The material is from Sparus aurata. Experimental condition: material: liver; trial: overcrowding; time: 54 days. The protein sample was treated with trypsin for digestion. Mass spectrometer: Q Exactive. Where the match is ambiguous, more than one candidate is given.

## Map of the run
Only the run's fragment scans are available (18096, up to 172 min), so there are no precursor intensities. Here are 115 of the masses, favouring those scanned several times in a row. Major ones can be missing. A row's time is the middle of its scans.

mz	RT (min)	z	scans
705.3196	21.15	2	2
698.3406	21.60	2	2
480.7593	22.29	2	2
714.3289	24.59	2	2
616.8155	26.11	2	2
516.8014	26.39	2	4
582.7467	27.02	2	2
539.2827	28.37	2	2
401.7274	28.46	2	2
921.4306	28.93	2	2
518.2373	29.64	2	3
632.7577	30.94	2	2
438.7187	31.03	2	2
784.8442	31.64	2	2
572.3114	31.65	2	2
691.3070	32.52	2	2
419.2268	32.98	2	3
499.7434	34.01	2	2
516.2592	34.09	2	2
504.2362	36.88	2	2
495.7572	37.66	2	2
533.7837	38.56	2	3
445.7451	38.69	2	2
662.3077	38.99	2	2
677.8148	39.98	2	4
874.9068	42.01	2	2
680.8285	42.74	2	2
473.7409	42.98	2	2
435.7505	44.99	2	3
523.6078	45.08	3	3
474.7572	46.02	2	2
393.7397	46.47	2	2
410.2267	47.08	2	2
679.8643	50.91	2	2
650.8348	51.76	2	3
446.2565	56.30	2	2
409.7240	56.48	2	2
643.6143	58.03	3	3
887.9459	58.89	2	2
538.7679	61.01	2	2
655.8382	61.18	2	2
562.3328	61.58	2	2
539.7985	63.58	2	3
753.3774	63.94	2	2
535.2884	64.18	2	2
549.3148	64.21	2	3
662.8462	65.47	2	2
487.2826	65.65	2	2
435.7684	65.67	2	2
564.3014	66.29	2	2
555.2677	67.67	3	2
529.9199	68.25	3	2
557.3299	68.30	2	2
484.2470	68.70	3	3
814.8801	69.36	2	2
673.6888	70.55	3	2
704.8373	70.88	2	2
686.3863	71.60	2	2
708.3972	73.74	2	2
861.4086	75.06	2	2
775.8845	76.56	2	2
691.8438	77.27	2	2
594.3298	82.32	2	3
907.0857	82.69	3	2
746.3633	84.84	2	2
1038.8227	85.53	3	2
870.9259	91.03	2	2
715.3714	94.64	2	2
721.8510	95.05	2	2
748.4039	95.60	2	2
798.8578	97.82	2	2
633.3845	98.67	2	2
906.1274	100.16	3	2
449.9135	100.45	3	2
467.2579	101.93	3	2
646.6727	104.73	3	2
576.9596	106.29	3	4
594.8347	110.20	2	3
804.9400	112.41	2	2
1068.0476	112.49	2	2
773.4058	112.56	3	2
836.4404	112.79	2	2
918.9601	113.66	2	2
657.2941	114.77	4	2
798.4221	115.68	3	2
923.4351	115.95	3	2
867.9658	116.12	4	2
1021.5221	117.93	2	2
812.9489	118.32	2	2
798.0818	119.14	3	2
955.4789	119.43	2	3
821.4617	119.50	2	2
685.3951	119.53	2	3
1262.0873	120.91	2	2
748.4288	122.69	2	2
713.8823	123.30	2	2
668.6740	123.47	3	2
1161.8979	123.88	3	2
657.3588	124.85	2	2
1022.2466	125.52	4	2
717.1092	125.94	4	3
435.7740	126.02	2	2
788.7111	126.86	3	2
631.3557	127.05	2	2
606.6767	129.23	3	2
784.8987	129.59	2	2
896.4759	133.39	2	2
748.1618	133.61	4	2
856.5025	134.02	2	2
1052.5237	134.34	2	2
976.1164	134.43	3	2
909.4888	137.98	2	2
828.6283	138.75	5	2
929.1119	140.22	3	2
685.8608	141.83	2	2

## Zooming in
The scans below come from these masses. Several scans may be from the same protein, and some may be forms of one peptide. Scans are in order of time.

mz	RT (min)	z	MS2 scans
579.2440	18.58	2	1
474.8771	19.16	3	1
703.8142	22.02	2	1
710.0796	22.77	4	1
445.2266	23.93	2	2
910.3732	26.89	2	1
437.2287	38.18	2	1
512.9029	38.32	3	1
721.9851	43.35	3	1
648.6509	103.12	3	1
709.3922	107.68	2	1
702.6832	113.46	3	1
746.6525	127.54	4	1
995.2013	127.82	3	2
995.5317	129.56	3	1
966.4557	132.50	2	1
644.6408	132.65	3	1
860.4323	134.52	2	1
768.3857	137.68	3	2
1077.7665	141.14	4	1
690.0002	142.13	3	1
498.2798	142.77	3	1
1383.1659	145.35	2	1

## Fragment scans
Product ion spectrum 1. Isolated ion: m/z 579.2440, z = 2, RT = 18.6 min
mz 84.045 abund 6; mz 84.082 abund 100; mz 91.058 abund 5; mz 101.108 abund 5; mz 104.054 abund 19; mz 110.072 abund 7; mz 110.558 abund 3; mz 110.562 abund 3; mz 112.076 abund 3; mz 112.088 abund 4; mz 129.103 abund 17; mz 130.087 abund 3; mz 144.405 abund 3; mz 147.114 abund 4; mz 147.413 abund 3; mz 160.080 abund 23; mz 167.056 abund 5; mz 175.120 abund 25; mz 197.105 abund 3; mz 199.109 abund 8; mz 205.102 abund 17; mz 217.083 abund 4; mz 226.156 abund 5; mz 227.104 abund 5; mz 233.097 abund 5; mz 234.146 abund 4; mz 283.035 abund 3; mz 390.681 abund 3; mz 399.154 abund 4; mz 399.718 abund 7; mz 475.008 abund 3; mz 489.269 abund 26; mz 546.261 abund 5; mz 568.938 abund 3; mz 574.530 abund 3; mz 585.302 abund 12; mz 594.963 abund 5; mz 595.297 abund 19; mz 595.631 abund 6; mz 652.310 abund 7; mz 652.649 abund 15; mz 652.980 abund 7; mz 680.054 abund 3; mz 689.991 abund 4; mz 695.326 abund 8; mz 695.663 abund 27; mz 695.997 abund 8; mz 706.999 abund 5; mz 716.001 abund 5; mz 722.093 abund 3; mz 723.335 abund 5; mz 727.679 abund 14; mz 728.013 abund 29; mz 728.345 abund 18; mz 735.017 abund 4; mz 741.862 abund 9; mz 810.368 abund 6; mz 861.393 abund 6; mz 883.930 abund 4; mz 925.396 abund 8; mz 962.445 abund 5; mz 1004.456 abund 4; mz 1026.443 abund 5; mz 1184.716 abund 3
Possible sequences: {"MTDSSM(+15.99)PSASK": 0.99}
Protein: Myosin, heavy chain 11a, smooth muscle (MYH11, A0A671WGG3)
Matched peaks: 84.082 = imm. K-17 | 101.108 = imm. K | 104.054 = imm. M | 129.103 = y1-18 | 130.087 = y1-17 | 147.114 = y1 | 205.102 = a2 | 233.097 = b2 | 234.146 = y2 | 489.269 = y5 | 723.335 = y7 | 810.368 = y8 | 861.393 = y9-64 | 925.396 = y9 | 962.445 = y10-64 | 1026.443 = y10

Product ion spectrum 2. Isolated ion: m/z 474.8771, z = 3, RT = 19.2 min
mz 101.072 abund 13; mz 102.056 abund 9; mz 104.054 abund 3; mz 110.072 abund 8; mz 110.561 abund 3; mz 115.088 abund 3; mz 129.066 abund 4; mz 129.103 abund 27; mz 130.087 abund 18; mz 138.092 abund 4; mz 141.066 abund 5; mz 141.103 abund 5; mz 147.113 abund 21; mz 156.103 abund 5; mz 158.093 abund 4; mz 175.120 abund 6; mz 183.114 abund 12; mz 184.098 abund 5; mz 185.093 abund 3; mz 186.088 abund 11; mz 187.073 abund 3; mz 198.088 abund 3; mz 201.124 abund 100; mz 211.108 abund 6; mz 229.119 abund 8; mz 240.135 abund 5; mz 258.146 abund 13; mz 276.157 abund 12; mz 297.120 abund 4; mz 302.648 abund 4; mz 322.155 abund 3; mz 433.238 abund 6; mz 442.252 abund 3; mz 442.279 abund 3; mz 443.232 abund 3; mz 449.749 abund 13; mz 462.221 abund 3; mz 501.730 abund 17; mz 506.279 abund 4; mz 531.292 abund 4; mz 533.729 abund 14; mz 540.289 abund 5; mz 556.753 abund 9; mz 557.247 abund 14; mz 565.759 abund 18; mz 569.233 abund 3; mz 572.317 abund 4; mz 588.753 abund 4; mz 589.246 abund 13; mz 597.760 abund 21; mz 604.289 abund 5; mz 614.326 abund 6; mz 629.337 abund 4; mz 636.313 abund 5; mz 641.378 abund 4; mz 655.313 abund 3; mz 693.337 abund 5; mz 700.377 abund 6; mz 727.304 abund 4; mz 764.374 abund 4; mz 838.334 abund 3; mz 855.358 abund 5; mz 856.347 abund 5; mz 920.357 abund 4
Possible sequences: {"DLQGRDEM(+15.99)GEEK": 0.90}
Protein: Myosin, heavy chain 11a, smooth muscle (MYH11, A0A671WGG3)
Matched peaks: 101.072 = imm. Q | 102.056 = imm. E | 104.054 = imm. M | 129.103 = y1-18 | 130.087 = y1-17 | 147.113 = y1 | 158.093 = int(QG-28) | 186.088 = int(QG) | 187.073 = int(GE) | 201.124 = a2 | 211.108 = b2-18 | 229.119 = b2 | 258.146 = y2-18 | 276.157 = y2 | 462.221 = y4 | 501.730 = y9-64^2 | 533.729 = y9^2 | 565.759 = y10-64^2 | 588.753 = y10-18^2 | 589.246 = y10-17^2 | 597.760 = y10^2

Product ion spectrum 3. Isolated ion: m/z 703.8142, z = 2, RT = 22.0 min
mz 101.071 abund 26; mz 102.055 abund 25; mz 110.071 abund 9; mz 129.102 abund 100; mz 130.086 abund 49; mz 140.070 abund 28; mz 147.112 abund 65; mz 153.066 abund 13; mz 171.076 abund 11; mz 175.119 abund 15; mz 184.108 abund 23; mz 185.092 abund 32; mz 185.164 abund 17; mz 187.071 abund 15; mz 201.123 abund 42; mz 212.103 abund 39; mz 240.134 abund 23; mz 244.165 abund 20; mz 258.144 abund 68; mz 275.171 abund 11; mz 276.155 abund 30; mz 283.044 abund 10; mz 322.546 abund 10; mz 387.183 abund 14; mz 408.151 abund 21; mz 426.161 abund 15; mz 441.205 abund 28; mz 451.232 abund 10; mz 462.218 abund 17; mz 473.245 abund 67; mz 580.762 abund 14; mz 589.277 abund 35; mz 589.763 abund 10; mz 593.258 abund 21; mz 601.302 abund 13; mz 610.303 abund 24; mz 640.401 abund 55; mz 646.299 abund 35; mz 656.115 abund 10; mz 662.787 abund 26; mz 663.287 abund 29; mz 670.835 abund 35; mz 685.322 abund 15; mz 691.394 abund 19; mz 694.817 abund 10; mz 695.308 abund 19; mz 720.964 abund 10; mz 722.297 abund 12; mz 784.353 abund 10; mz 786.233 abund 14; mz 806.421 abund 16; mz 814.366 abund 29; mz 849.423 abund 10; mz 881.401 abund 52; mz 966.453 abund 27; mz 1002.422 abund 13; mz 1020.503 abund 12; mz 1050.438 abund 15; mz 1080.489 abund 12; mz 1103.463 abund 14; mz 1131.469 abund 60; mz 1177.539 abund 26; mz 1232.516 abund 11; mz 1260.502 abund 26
Relative to scan 2, this peptide measures about 16.00 Da lighter. The peaks in common include scan 2's y1, y2 and y4. Shifted by that mass, divided by the ion's charge: that scan's y10^2 to 589.763.
Possible sequences: {"DLQGRDEMGEEK": 0.99}
Protein: Myosin, heavy chain 11a, smooth muscle (MYH11, A0A671WGG3)
Matched peaks: 101.071 = imm. Q | 102.055 = imm. E | 129.102 = y1-18 | 130.086 = y1-17 | 147.112 = y1 | 201.123 = a2 | 258.144 = y2-18 | 276.155 = y2 | 387.183 = y3-18 | 462.218 = y4 | 589.763 = y10^2 | 593.258 = y5 | 646.299 = y11^2 | 685.322 = b6 | 695.308 = prec-17^2 | 722.297 = y6 | 814.366 = b7 | 1002.422 = b9 | 1050.438 = y9 | 1131.469 = b10 | 1232.516 = a11 | 1260.502 = b11

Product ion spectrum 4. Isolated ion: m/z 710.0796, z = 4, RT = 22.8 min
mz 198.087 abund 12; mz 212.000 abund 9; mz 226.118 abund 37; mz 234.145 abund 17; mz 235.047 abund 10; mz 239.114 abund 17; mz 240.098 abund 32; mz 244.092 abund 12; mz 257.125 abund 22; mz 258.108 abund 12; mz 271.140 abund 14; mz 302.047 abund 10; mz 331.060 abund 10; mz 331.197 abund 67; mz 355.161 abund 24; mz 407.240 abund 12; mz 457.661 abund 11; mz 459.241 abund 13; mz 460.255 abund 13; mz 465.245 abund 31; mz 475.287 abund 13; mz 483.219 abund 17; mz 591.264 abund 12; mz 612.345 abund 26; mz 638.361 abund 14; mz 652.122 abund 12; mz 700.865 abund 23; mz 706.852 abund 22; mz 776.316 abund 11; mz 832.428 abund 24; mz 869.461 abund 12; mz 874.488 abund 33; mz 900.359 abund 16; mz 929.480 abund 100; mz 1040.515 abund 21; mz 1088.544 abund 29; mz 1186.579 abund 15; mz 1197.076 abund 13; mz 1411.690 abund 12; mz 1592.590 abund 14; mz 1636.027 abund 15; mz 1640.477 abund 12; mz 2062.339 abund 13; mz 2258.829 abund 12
Possible sequences: {"AAQQQENYNHNQPQEQPGYHIQSK": 0.90}
Protein: Serine/threonine-protein kinase 3 (STK3, A0A671TVJ7)
Matched peaks: 234.145 = y2 | 271.140 = b3 | 355.161 = int(PQE) | 465.245 = y8^2 | 475.287 = y4 | 483.219 = int(QPQE) | 612.345 = y5 | 832.428 = y7 | 929.480 = y8 | 1040.515 = y9-17 | 1186.579 = y10 | 1411.690 = y12

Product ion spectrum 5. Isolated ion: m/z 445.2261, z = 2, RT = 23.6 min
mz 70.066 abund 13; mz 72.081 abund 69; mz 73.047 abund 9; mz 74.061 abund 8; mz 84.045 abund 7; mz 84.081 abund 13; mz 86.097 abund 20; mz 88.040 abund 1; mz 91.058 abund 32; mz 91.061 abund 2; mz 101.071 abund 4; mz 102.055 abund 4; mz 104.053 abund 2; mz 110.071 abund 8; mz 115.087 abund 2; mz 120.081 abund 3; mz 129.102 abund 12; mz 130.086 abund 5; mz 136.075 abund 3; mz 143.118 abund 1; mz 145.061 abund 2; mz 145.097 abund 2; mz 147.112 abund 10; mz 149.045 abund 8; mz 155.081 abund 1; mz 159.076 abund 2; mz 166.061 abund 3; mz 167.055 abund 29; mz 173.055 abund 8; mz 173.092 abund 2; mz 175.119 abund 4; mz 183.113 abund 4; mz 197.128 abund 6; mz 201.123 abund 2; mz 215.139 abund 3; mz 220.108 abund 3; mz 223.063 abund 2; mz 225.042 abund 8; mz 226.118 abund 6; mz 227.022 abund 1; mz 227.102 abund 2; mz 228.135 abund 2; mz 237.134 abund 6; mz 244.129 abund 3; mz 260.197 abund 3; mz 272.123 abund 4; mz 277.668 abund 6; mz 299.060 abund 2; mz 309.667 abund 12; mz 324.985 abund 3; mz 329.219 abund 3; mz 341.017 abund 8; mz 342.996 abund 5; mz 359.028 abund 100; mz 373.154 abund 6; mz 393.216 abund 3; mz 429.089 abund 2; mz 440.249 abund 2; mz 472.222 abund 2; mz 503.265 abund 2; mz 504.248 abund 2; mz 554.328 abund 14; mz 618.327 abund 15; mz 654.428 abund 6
Possible sequences: {"DGVPQM(+15.99)VK": 0.95}
Protein: Alcohol dehydrogenase 1 (LOC115566466, A0A671WN04)
Matched peaks: 70.066 = imm. P | 72.081 = imm. V | 84.045 = imm. Q-17 | 84.081 = imm. K-17 | 88.040 = a1 | 101.071 = imm. Q | 104.053 = imm. M | 129.102 = y1-18 | 130.086 = y1-17 | 145.061 = a2 | 147.112 = y1 | 173.055 = b2 | 244.129 = a3 | 272.123 = b3 | 277.668 = y5-64^2 | 309.667 = y5^2 | 329.219 = y3-64 | 373.154 = int(PQM(+15.99)) | 393.216 = y3 | 472.222 = int(VPQM(+15.99)) | 503.265 = y4-18 | 504.248 = y4-17 | 554.328 = y5-64 | 618.327 = y5

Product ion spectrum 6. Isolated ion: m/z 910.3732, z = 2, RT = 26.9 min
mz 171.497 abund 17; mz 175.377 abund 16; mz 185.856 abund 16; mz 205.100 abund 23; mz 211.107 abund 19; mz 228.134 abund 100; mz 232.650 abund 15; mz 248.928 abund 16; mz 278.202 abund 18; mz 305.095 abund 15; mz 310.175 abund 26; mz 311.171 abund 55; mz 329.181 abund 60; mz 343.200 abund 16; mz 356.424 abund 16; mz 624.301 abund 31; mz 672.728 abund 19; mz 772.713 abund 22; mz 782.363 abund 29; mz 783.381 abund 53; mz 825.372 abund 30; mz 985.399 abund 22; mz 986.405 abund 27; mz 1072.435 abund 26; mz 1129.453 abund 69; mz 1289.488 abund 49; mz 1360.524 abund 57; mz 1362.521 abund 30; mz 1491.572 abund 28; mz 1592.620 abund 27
Possible sequences: {"VQTMAC(+57.02)GSC(+57.02)SNENAYK": 0.99}
Protein: 4-aminobutyrate aminotransferase, mitochondrial (ABAT, A0A671UYV3)
Matched peaks: 211.107 = b2-17 | 228.134 = b2 | 310.175 = y2 | 311.171 = b3-18 | 329.181 = b3 | 624.301 = y5 | 825.372 = y7 | 985.399 = y8 | 986.405 = y8 isotope | 1072.435 = y9 | 1129.453 = y10 | 1289.488 = y11 | 1360.524 = y12 | 1491.572 = y13 | 1592.620 = y14

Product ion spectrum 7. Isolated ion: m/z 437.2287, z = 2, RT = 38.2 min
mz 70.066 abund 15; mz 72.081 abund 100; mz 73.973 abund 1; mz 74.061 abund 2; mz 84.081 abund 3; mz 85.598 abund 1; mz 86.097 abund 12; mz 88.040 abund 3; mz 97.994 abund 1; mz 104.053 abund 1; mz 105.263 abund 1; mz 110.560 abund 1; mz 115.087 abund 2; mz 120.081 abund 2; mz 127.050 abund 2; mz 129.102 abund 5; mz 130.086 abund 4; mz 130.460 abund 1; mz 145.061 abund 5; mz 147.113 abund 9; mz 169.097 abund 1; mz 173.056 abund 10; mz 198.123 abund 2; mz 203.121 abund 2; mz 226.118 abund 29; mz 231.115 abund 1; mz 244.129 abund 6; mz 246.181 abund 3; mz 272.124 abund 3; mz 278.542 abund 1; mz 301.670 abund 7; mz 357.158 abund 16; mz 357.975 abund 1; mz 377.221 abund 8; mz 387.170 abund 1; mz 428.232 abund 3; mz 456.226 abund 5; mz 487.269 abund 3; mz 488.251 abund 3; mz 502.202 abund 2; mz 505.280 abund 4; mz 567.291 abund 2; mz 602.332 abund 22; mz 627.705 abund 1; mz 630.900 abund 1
Compared with scan 5, this peptide measures about 15.99 Da lighter. Recurring here: that scan's b2, b3 and y1. Shifted by that mass, divided by the ion's charge: that scan's y3 to 377.221, y5 to 602.332, y5^2 to 301.670.
Possible sequences: {"DGVPQMVK": 0.99}
Protein: Alcohol dehydrogenase 1 (LOC115566466, A0A671WN04)
Matched peaks: 70.066 = imm. P | 72.081 = imm. V | 84.081 = imm. K-17 | 88.040 = a1 | 104.053 = imm. M | 129.102 = y1-18 | 130.086 = y1-17 | 145.061 = a2 | 147.113 = y1 | 173.056 = b2 | 198.123 = int(PQ-28) | 203.121 = int(MV-28) | 226.118 = int(PQ) | 231.115 = int(MV) | 244.129 = a3 | 246.181 = y2 | 272.124 = b3 | 301.670 = y5^2 | 357.158 = int(PQM) | 377.221 = y3 | 456.226 = int(VPQM) | 487.269 = y4-18 | 488.251 = y4-17 | 505.280 = y4 | 602.332 = y5

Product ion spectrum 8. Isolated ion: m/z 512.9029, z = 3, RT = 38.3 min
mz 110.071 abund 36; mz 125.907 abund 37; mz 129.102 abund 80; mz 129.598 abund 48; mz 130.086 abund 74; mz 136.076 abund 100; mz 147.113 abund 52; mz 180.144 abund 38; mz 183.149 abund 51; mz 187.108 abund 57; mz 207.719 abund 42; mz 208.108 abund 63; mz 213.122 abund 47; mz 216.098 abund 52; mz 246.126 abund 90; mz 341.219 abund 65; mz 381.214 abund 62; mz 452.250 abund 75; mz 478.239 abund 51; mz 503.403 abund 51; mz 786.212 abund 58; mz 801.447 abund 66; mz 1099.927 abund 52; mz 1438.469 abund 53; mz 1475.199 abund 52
Possible sequences: {"TNQQMHDMVAAYK": 0.90}
Protein: Annexin (ANXA6, A0A671U8B3)
Matched peaks: 110.071 = imm. H | 129.102 = y1-18 | 130.086 = y1-17 | 136.076 = imm. Y | 147.113 = y1 | 216.098 = b2 | 381.214 = y3 | 452.250 = y4

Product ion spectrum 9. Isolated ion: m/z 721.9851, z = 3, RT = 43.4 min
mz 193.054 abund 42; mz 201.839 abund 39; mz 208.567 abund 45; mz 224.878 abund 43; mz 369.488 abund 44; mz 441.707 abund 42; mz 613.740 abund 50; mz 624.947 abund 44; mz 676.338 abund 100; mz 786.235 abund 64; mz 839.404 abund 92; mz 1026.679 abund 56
Possible sequences: {"NSQC(+57.02)HNYAGGHVYPGEAFR": 0.60}
Protein: thioredoxin-dependent peroxiredoxin (PRDX4, A0A671TQ81), if the peptide is right
Matched peaks: 613.740 = b11^2 | 676.338 = y6 | 839.404 = y7

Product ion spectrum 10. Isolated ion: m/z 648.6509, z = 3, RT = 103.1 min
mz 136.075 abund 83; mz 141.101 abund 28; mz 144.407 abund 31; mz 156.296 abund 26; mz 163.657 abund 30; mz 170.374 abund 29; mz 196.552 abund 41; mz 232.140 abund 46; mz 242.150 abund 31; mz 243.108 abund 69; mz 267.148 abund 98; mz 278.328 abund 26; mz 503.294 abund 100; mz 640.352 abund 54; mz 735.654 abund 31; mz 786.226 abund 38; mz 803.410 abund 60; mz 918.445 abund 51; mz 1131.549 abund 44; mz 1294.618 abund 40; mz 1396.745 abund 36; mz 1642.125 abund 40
Possible sequences: {"FFNQLYGGVDYHSLAGR": 0.90}
Protein: Cysteine sulfinic acid decarboxylase (CSAD, A0A671X7D9)
Matched peaks: 136.075 = imm. Y | 232.140 = y2 | 242.150 = int(QL) | 243.108 = int(NQ) | 267.148 = a2 | 503.294 = y5 | 640.352 = y6 | 803.410 = y7 | 918.445 = y8 | 1131.549 = y11 | 1294.618 = y12

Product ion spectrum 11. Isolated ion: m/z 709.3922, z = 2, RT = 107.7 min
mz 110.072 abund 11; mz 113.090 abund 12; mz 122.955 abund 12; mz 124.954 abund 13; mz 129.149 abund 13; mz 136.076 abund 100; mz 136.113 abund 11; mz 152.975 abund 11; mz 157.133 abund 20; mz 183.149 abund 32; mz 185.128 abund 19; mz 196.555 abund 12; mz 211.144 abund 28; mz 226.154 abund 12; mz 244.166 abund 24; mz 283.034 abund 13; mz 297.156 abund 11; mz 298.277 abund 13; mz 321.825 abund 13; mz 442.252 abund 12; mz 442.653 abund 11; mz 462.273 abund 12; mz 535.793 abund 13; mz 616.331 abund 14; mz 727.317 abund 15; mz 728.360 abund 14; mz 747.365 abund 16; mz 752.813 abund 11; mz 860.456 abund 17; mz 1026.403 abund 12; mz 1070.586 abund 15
Possible sequences: {"ALYPIIMGSEVPK": 0.99}
Protein: glutathione transferase (gstt1a, A0A671X715)
Matched peaks: 136.076 = imm. Y | 157.133 = a2 | 183.149 = int(PI-28) | 185.128 = b2 | 211.144 = int(PI) | 226.154 = y2-18 | 244.166 = y2 | 535.793 = y10^2 | 616.331 = y6 | 747.365 = y7 | 860.456 = y8 | 1070.586 = y10

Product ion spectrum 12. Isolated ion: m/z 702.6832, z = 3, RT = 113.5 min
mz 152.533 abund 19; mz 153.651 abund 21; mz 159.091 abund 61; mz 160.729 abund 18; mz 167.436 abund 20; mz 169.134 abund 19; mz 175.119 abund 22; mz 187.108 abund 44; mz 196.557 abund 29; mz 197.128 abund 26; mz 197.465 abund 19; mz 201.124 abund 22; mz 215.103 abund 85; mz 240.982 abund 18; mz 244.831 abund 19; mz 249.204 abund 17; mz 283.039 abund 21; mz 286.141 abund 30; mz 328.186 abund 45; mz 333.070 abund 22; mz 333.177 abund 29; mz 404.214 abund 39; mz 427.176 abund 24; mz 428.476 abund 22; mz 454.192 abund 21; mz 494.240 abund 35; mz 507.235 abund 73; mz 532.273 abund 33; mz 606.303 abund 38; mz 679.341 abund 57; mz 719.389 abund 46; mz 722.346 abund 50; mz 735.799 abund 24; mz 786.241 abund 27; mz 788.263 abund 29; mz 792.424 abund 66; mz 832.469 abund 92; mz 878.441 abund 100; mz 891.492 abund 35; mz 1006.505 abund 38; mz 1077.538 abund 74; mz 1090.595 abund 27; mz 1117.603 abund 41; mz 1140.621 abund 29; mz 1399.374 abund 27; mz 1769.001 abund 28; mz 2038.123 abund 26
Possible sequences: {"GIQEGTVESDAQVLFQAGEK": 0.90}
Protein: Annexin (ANXA5, A0A671YXJ0)
Matched peaks: 333.177 = y3 | 404.214 = y4 | 532.273 = y5 | 679.341 = y6 | 792.424 = y7 | 891.492 = y8 | 1090.595 = y10

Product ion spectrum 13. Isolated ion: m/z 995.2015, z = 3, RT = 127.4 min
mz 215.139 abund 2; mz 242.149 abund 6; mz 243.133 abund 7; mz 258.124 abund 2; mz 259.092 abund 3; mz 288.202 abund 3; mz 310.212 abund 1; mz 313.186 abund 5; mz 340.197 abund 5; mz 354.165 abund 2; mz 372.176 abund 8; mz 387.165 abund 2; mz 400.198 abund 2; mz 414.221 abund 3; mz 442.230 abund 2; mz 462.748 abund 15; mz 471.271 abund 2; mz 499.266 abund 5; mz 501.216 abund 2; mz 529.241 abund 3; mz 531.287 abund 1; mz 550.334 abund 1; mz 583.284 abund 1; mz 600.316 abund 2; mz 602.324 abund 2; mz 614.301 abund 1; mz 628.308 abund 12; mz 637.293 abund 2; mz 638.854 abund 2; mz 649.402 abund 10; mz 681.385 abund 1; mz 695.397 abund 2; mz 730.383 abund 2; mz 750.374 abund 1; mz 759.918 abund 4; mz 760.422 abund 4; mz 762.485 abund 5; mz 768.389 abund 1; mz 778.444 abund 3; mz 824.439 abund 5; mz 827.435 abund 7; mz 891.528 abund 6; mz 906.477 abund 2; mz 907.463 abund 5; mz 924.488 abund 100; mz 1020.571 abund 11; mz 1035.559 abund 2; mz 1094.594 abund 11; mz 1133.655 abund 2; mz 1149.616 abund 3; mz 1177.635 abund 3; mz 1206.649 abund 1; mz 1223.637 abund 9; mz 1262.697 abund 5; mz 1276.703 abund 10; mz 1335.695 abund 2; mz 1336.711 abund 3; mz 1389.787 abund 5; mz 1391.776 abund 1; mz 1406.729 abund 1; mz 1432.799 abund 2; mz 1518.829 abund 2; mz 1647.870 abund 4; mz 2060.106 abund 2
Possible sequences: {"AAVAWEPNKPLVIEEIEVAPPQANELR": 0.99}
Protein: Alcohol dehydrogenase 1 (LOC115566466, A0A671WN04)
Matched peaks: 215.139 = int(IE-28) | 242.149 = b3 | 243.133 = int(IE) | 258.124 = int(AW) | 259.092 = int(EE) | 288.202 = y2 | 310.212 = int(PLV) | 313.186 = b4 | 340.197 = int(PNK) | 354.165 = int(IEE-18) | 372.176 = int(IEE) | 387.165 = int(AWE) | 414.221 = y7^2 | 462.748 = y8^2 | 471.271 = a5 | 499.266 = b5 | 501.216 = int(EEIE) | 531.287 = y4 | 550.334 = int(PNKPL) | 600.316 = a6 | 602.324 = y5 | 628.308 = b6 | 637.293 = int(PPQANE) | 638.854 = b12^2 | 649.402 = int(PNKPLV) | 681.385 = int(PLVIEE) | 695.397 = b13^2 | 730.383 = y6 | 759.918 = b14^2 | 760.422 = b14^2 isotope | 824.439 = b15^2 | 827.435 = y7 | 906.477 = y8-18 | 907.463 = y8-17 | 924.488 = y8 | 1094.594 = y10 | 1177.635 = b11 | 1223.637 = y11 | 1276.703 = b12 | 1336.711 = y12 | 1389.787 = b13 | 1518.829 = b14 | 1647.870 = b15 | 2060.106 = b19

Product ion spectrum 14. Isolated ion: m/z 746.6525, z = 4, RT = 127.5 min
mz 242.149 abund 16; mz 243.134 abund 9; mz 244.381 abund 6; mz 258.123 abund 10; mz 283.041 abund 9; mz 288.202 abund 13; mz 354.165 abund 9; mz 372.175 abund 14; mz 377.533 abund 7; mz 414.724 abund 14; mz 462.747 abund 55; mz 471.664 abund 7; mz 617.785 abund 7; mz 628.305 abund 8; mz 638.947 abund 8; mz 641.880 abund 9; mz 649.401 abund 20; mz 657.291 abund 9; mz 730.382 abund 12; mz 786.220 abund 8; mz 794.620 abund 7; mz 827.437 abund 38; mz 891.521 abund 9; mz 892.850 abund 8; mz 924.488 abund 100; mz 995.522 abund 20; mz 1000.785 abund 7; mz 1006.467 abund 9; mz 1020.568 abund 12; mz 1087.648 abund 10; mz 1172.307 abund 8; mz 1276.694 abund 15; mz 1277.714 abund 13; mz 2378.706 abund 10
Same neutral mass as scan 13, at another charge and at about the same time. Recurring here: scan 13's b3, b6, b12, y2, y6, y7, y8 and y8^2.
Possible sequences: {"AAVAWEPNKPLVIEEIEVAPPQANELR": 0.90}
Protein: Alcohol dehydrogenase 1 (LOC115566466, A0A671WN04)
Matched peaks: 242.149 = b3 | 243.134 = int(IE) | 258.123 = int(AW) | 288.202 = y2 | 354.165 = int(IEE-18) | 372.175 = int(IEE) | 462.747 = y8^2 | 628.305 = b6 | 649.401 = int(PNKPLV) | 730.382 = y6 | 827.437 = y7 | 924.488 = y8 | 995.522 = y9 | 1276.694 = b12

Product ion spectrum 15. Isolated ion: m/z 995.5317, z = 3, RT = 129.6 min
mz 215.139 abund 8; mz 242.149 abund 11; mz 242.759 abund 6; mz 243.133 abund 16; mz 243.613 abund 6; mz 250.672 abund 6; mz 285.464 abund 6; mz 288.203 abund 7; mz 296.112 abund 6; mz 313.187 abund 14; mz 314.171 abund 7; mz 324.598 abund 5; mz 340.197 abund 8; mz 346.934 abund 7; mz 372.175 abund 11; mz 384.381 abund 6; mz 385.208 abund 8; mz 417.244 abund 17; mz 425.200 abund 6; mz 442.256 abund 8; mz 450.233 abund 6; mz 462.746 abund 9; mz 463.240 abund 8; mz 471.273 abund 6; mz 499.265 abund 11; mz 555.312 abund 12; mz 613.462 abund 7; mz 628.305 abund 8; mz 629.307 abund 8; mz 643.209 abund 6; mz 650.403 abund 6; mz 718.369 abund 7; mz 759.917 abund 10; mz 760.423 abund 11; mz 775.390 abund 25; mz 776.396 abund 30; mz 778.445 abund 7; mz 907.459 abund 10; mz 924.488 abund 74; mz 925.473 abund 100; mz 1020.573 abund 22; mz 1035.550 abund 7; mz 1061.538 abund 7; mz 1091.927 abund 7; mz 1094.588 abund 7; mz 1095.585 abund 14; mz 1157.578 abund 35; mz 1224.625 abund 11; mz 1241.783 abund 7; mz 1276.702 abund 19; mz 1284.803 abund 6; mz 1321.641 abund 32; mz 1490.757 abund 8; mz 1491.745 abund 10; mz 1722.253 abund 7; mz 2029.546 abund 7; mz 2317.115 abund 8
Relative to scan 13, this peptide measures about 0.99 Da heavier. Shared peaks include scan 13's b3, b4, b5, b6, b12, b14^2 and y2. Shifted by that mass, divided by the ion's charge: that scan's y8 to 925.473, y8^2 to 463.240, y10 to 1095.585, y11 to 1224.625.
Possible sequences: {"AAVAWEPNKPLVIEEIEVAPPQAN(+0.98)ELR": 0.85}
Protein: Alcohol dehydrogenase 1 (LOC115566466, A0A671WN04)
Matched peaks: 242.149 = b3 | 288.203 = y2 | 313.187 = b4 | 340.197 = int(PNK) | 372.175 = int(IEE) | 417.244 = y3 | 463.240 = y8^2 | 471.273 = a5 | 499.265 = b5 | 628.305 = b6 | 759.917 = b14^2 | 760.423 = b14^2 isotope | 907.459 = y8-18 | 925.473 = y8 | 1095.585 = y10 | 1224.625 = y11 | 1276.702 = b12

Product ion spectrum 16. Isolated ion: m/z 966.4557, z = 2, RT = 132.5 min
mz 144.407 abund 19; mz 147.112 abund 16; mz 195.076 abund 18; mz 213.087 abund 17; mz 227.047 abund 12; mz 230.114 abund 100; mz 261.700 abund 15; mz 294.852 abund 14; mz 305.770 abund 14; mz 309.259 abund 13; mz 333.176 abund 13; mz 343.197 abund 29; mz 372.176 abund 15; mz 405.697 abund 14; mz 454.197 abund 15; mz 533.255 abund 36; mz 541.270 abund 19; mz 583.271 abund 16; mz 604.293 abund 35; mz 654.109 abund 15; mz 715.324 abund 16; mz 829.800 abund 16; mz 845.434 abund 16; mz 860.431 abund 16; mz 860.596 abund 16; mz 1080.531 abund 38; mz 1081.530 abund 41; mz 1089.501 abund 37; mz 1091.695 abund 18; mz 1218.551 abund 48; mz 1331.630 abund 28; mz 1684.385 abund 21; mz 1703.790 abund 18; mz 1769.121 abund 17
Possible sequences: {"TQLEELEDELQAAEDAK": 0.99}
Protein: Myosin, heavy chain 11a, smooth muscle (MYH11, A0A671WGG3)
Matched peaks: 147.112 = y1 | 213.087 = b2-17 | 230.114 = b2 | 333.176 = y3 | 343.197 = b3 | 372.176 = int(LEE) | 533.255 = y5 | 583.271 = b5-18 | 604.293 = y6 | 715.324 = y7-17 | 845.434 = y8 | 1089.501 = y10 | 1218.551 = y11 | 1331.630 = y12

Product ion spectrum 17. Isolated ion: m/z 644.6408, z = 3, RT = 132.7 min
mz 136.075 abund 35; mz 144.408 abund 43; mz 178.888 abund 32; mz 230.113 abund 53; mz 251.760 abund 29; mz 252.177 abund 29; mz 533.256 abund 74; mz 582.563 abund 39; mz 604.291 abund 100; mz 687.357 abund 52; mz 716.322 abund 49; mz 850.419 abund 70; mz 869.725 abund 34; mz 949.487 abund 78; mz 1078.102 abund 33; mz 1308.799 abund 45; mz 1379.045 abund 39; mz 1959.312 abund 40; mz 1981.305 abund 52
The same neutral mass as scan 16, in a different charge state and at about the same time. The peaks in common include scan 16's b2, y5 and y6.
Possible sequences: {"TQLEELEDELQAAEDAK": 0.60}
Protein: Myosin, heavy chain 11a, smooth muscle (MYH11, A0A671WGG3), if the peptide is right
Matched peaks: 230.113 = b2 | 533.256 = y5 | 604.291 = y6

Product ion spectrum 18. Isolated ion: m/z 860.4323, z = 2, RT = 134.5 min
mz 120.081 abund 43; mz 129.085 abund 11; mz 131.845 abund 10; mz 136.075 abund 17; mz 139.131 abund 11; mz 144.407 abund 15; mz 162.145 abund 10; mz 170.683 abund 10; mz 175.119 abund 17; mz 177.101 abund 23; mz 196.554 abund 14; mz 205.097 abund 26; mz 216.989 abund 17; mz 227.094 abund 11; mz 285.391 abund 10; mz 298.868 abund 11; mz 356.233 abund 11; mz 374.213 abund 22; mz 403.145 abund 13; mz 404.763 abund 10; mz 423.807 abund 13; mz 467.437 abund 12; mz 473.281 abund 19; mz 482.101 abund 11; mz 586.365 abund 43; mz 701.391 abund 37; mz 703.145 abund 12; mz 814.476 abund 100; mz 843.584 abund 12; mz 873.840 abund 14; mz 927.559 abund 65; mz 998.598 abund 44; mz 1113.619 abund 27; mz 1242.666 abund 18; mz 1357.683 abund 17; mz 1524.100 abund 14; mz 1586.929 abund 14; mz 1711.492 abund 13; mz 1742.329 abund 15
Possible sequences: {"GFGTDEDAIIDIVAQR": 0.99}
Protein: Annexin (ANXA6, A0A671U8B3)
Matched peaks: 120.081 = imm. F | 175.119 = y1 | 177.101 = a2 | 205.097 = b2 | 374.213 = y3 | 403.145 = int(GTDE) | 473.281 = y4 | 586.365 = y5 | 701.391 = y6 | 814.476 = y7 | 927.559 = y8 | 998.598 = y9 | 1113.619 = y10 | 1242.666 = y11 | 1357.683 = y12

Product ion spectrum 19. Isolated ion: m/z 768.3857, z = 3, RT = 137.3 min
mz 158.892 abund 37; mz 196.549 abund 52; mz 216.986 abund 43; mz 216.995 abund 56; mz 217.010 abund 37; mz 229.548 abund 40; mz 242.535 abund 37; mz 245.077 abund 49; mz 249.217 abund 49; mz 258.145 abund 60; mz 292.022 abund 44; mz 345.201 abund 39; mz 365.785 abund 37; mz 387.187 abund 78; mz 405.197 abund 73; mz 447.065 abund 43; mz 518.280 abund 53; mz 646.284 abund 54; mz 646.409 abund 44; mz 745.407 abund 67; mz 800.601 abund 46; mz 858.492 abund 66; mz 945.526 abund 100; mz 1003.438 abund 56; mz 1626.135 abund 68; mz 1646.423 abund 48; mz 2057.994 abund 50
Possible sequences: {"EKMDAAIEDLNQSLNLLEEK": 0.90}
Protein: glutathione transferase (gstt1a, A0A671X715)
Matched peaks: 245.077 = int(ED) | 258.145 = b2 | 387.187 = y3-18 | 405.197 = y3 | 518.280 = y4 | 646.284 = b6 | 745.407 = y6 | 858.492 = y7 | 945.526 = y8 | 1003.438 = b9

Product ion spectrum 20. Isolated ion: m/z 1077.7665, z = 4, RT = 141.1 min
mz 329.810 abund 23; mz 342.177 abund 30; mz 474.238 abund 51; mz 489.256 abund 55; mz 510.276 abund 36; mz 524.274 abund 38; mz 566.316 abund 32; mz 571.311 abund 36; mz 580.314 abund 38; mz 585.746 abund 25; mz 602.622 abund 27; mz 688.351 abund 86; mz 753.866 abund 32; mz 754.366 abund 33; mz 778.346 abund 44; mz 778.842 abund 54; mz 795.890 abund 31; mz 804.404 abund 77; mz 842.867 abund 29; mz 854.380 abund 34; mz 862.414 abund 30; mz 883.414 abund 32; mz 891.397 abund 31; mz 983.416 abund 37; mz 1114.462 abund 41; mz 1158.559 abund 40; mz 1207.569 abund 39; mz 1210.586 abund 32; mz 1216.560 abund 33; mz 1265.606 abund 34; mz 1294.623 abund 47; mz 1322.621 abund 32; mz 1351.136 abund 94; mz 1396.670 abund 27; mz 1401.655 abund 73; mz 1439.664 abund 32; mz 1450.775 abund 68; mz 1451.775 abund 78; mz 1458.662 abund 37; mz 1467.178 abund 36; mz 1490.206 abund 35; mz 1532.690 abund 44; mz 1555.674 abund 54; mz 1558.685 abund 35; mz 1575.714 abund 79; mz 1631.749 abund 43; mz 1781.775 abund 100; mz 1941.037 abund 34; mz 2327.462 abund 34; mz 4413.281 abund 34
Possible sequences: {"DHNKPINQVLSEMTGGGVDFSLECVGNVEVM(+15.99)RSALESCVK": 0.60}
Protein: Alcohol dehydrogenase 1 (LOC115566466, A0A671WN04), if the peptide is right
Matched peaks: 342.177 = int(NQV) | 474.238 = b8^2 | 571.311 = b10-18^2 | 580.314 = b10^2 | 688.351 = b12^2 | 753.866 = b13^2 | 754.366 = b13^2 isotope | 795.890 = b14-17^2 | 804.404 = b14^2 | 1158.559 = y21^2 | 1207.569 = y22-17^2 | 1265.606 = y23^2 | 1322.621 = y25^2 | 1351.136 = y26^2 | 1401.655 = y27^2 | 1458.662 = y28-17^2 | 1467.178 = y28^2 | 1631.749 = y31^2

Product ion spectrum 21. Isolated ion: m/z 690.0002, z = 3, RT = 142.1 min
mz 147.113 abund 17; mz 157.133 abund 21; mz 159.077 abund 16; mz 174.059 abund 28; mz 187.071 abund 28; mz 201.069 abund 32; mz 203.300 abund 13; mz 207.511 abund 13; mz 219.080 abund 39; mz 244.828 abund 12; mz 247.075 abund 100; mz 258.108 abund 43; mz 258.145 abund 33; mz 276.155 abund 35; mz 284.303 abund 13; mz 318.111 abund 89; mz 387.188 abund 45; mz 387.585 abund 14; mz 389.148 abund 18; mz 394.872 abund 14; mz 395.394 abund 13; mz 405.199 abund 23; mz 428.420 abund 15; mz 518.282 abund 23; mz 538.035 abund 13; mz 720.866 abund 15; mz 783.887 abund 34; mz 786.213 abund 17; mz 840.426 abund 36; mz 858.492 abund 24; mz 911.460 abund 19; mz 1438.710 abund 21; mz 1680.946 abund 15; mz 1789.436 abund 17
Relative to scan 19, this peptide measures about 235.16 Da lighter. The peaks in common include that scan's y3, y4 and y7.
Possible sequences: {"MDAAIEDLNQSLNLLEEK with a sodium ion in place of a proton (+21.982 Da) (unlocalised)": 0.90}
Protein: glutathione transferase (gstt1a, A0A671X715)
Matched peaks: 147.113 = y1 | 159.077 = int(DA-28) | 187.071 = int(DA) | 219.080 = a2 | 247.075 = b2 | 258.108 = int(DAA) | 258.145 = y2-18 | 276.155 = y2 | 318.111 = b3 | 387.188 = y3-18 | 389.148 = b4 | 405.199 = y3 | 518.282 = y4 | 783.887 = y13^2 | 840.426 = y14^2 | 858.492 = y7 | 911.460 = y16^2

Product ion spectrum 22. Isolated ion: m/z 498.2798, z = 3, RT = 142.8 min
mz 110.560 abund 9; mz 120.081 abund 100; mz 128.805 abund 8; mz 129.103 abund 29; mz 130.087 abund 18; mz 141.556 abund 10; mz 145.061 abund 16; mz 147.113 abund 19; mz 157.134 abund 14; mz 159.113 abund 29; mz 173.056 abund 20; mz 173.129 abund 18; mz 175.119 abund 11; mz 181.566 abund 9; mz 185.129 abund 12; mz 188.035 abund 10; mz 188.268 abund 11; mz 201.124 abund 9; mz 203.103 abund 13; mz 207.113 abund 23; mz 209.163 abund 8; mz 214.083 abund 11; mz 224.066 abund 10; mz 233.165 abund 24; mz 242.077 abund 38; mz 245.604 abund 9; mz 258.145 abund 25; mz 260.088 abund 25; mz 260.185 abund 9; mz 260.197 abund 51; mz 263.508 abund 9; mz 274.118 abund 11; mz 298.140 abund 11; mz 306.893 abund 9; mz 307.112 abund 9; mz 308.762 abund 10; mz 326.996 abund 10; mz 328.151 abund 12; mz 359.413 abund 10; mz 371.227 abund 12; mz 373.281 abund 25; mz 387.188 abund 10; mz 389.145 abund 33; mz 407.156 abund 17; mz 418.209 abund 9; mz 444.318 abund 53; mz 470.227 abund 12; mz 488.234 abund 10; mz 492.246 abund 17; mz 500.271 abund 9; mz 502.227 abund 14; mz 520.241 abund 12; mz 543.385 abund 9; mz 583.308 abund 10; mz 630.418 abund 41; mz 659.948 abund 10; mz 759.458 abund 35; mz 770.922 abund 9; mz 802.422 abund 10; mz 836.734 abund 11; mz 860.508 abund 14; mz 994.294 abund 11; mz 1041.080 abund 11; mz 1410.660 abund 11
Possible sequences: {"DGSFILTESVAILK": 0.99}
Protein: glutathione transferase (gstt1a, A0A671X715)
Matched peaks: 120.081 = imm. F | 129.103 = y1-18 | 130.087 = y1-17 | 145.061 = a2 | 147.113 = y1 | 157.134 = int(AI-28) | 173.056 = b2 | 185.129 = int(AI) | 242.077 = b3-18 | 258.145 = int(SVA) | 260.088 = b3 | 260.197 = y2 | 371.227 = y7-18^2 | 373.281 = y3 | 387.188 = int(ESVA) | 389.145 = b4-18 | 407.156 = b4 | 444.318 = y4 | 492.246 = a5 | 502.227 = b5-18 | 520.241 = b5 | 543.385 = y5 | 630.418 = y6 | 759.458 = y7 | 860.508 = y8

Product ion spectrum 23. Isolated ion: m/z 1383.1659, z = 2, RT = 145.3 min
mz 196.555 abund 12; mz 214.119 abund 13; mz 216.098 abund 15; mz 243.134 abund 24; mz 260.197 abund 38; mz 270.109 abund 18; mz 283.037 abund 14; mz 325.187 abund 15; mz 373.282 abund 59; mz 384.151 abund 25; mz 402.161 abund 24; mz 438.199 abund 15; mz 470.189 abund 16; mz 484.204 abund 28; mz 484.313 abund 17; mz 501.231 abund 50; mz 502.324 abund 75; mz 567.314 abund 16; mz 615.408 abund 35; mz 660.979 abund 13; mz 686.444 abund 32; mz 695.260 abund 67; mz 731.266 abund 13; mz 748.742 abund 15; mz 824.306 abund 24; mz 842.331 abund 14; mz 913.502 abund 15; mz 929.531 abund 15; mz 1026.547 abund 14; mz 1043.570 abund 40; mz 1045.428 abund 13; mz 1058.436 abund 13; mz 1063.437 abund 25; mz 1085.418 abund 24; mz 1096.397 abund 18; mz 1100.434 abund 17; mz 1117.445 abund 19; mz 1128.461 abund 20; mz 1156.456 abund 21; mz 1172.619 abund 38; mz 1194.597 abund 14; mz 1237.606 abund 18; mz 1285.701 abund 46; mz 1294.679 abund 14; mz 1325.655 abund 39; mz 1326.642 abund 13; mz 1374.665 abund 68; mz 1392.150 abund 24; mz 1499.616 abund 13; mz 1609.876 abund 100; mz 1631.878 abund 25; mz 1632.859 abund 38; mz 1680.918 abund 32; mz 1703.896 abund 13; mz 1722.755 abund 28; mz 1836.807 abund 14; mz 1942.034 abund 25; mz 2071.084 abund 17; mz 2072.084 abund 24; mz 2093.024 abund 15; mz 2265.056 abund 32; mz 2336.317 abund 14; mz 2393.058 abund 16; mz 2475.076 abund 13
Possible sequences: {"DATNVGDEGGFAPNILENNEALELLK plus a sodium ion in place of a proton (+21.982 Da), site not determined": 0.90}
Protein: Beta-enolase (ENO3, A0A671TWN1)
Matched peaks: 214.119 = int(NV) | 216.098 = int(TN) | 243.134 = int(LE) | 260.197 = y2 | 270.109 = b3-18 | 325.187 = int(PNI) | 373.282 = y3 | 384.151 = b4-18 | 402.161 = b4 | 484.204 = b5-17 | 484.313 = y4-18 | 501.231 = b5 | 502.324 = y4 | 567.314 = int(PNILE) | 615.408 = y5 | 686.444 = y6 | 695.260 = b7 | 824.306 = b8 | 929.531 = y8 | 1026.547 = y9-17 | 1043.570 = y9 | 1085.418 = b11 | 1128.461 = a12 | 1156.456 = b12 | 1172.619 = y10 | 1285.701 = y11 | 1325.655 = y25^2 | 1374.665 = prec-17^2 | 1609.876 = y14 | 1680.918 = y15 | 1722.755 = b17 | 1836.807 = b18 | 1942.034 = y18 | 2071.084 = y19 | 2072.084 = y19 isotope | 2393.058 = b23

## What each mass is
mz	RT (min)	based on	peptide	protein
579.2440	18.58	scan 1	MTDSSM(+15.99)PSASK	MYH11
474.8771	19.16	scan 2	DLQGRDEM(+15.99)GEEK	MYH11
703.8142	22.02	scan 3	DLQGRDEMGEEK	MYH11
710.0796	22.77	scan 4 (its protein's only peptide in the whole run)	AAQQQENYNHNQPQEQPGYHIQSK	STK3 (rests on one peptide)
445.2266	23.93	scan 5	DGVPQM(+15.99)VK	Alcohol dehydrogenase 1 (A0A671WN04)
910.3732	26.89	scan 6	VQTMAC(+57.02)GSC(+57.02)SNENAYK	ABAT
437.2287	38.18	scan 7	DGVPQMVK	Alcohol dehydrogenase 1 (A0A671WN04)
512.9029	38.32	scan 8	TNQQMHDMVAAYK	ANXA6
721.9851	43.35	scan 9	NSQC(+57.02)HNYAGGHVYPGEAFR (uncertain)	PRDX4, if the peptide is right
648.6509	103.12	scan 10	FFNQLYGGVDYHSLAGR	CSAD
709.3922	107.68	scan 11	ALYPIIMGSEVPK	gstt1a
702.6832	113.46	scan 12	GIQEGTVESDAQVLFQAGEK	ANXA5
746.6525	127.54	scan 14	AAVAWEPNKPLVIEEIEVAPPQANELR	Alcohol dehydrogenase 1 (A0A671WN04)
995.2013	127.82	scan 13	AAVAWEPNKPLVIEEIEVAPPQANELR	Alcohol dehydrogenase 1 (A0A671WN04)
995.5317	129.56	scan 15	AAVAWEPNKPLVIEEIEVAPPQAN(+0.98)ELR	Alcohol dehydrogenase 1 (A0A671WN04)
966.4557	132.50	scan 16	TQLEELEDELQAAEDAK	MYH11
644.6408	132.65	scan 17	TQLEELEDELQAAEDAK (uncertain)	MYH11, if the peptide is right
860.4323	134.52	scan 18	GFGTDEDAIIDIVAQR	ANXA6
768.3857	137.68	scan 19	EKMDAAIEDLNQSLNLLEEK	gstt1a
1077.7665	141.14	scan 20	DHNKPINQVLSEMTGGGVDFSLECVGNVEVM(+15.99)RSALESCVK (uncertain)	Alcohol dehydrogenase 1 (A0A671WN04), if the peptide is right
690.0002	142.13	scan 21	MDAAIEDLNQSLNLLEEK + a sodium ion in place of a proton (+21.982 Da) (site open)	gstt1a
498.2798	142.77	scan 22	DGSFILTESVAILK	gstt1a
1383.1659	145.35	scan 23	DATNVGDEGGFAPNILENNEALELLK plus a sodium ion in place of a proton (+21.982 Da), site not determined	ENO3

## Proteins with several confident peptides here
- Scans 1, 2, 3 and 16: 3 peptides of Myosin, heavy chain 11a, smooth muscle (MYH11, A0A671WGG3). These scans cover residues 641-651, 1553-1569 and 1586-1597 of its 1943 residues. Scan 17 may belong here too.
- Scans 5, 7, 13, 14 and 15: 2 peptides of Alcohol dehydrogenase 1 (LOC115566466, A0A671WN04). These scans cover residues 12-38 and 327-334 of its 398 residues. Scan 20 may belong here too.
- Scans 8 and 18: 2 peptides of Annexin (ANXA6, A0A671U8B3). These scans cover residues 121-133 and 376-391 of its 679 residues.
- Scans 11, 19, 21 and 22: 4 peptides of glutathione transferase (gstt1a, A0A671X715). These scans cover residues 97-110 and 158-190 of its 282 residues.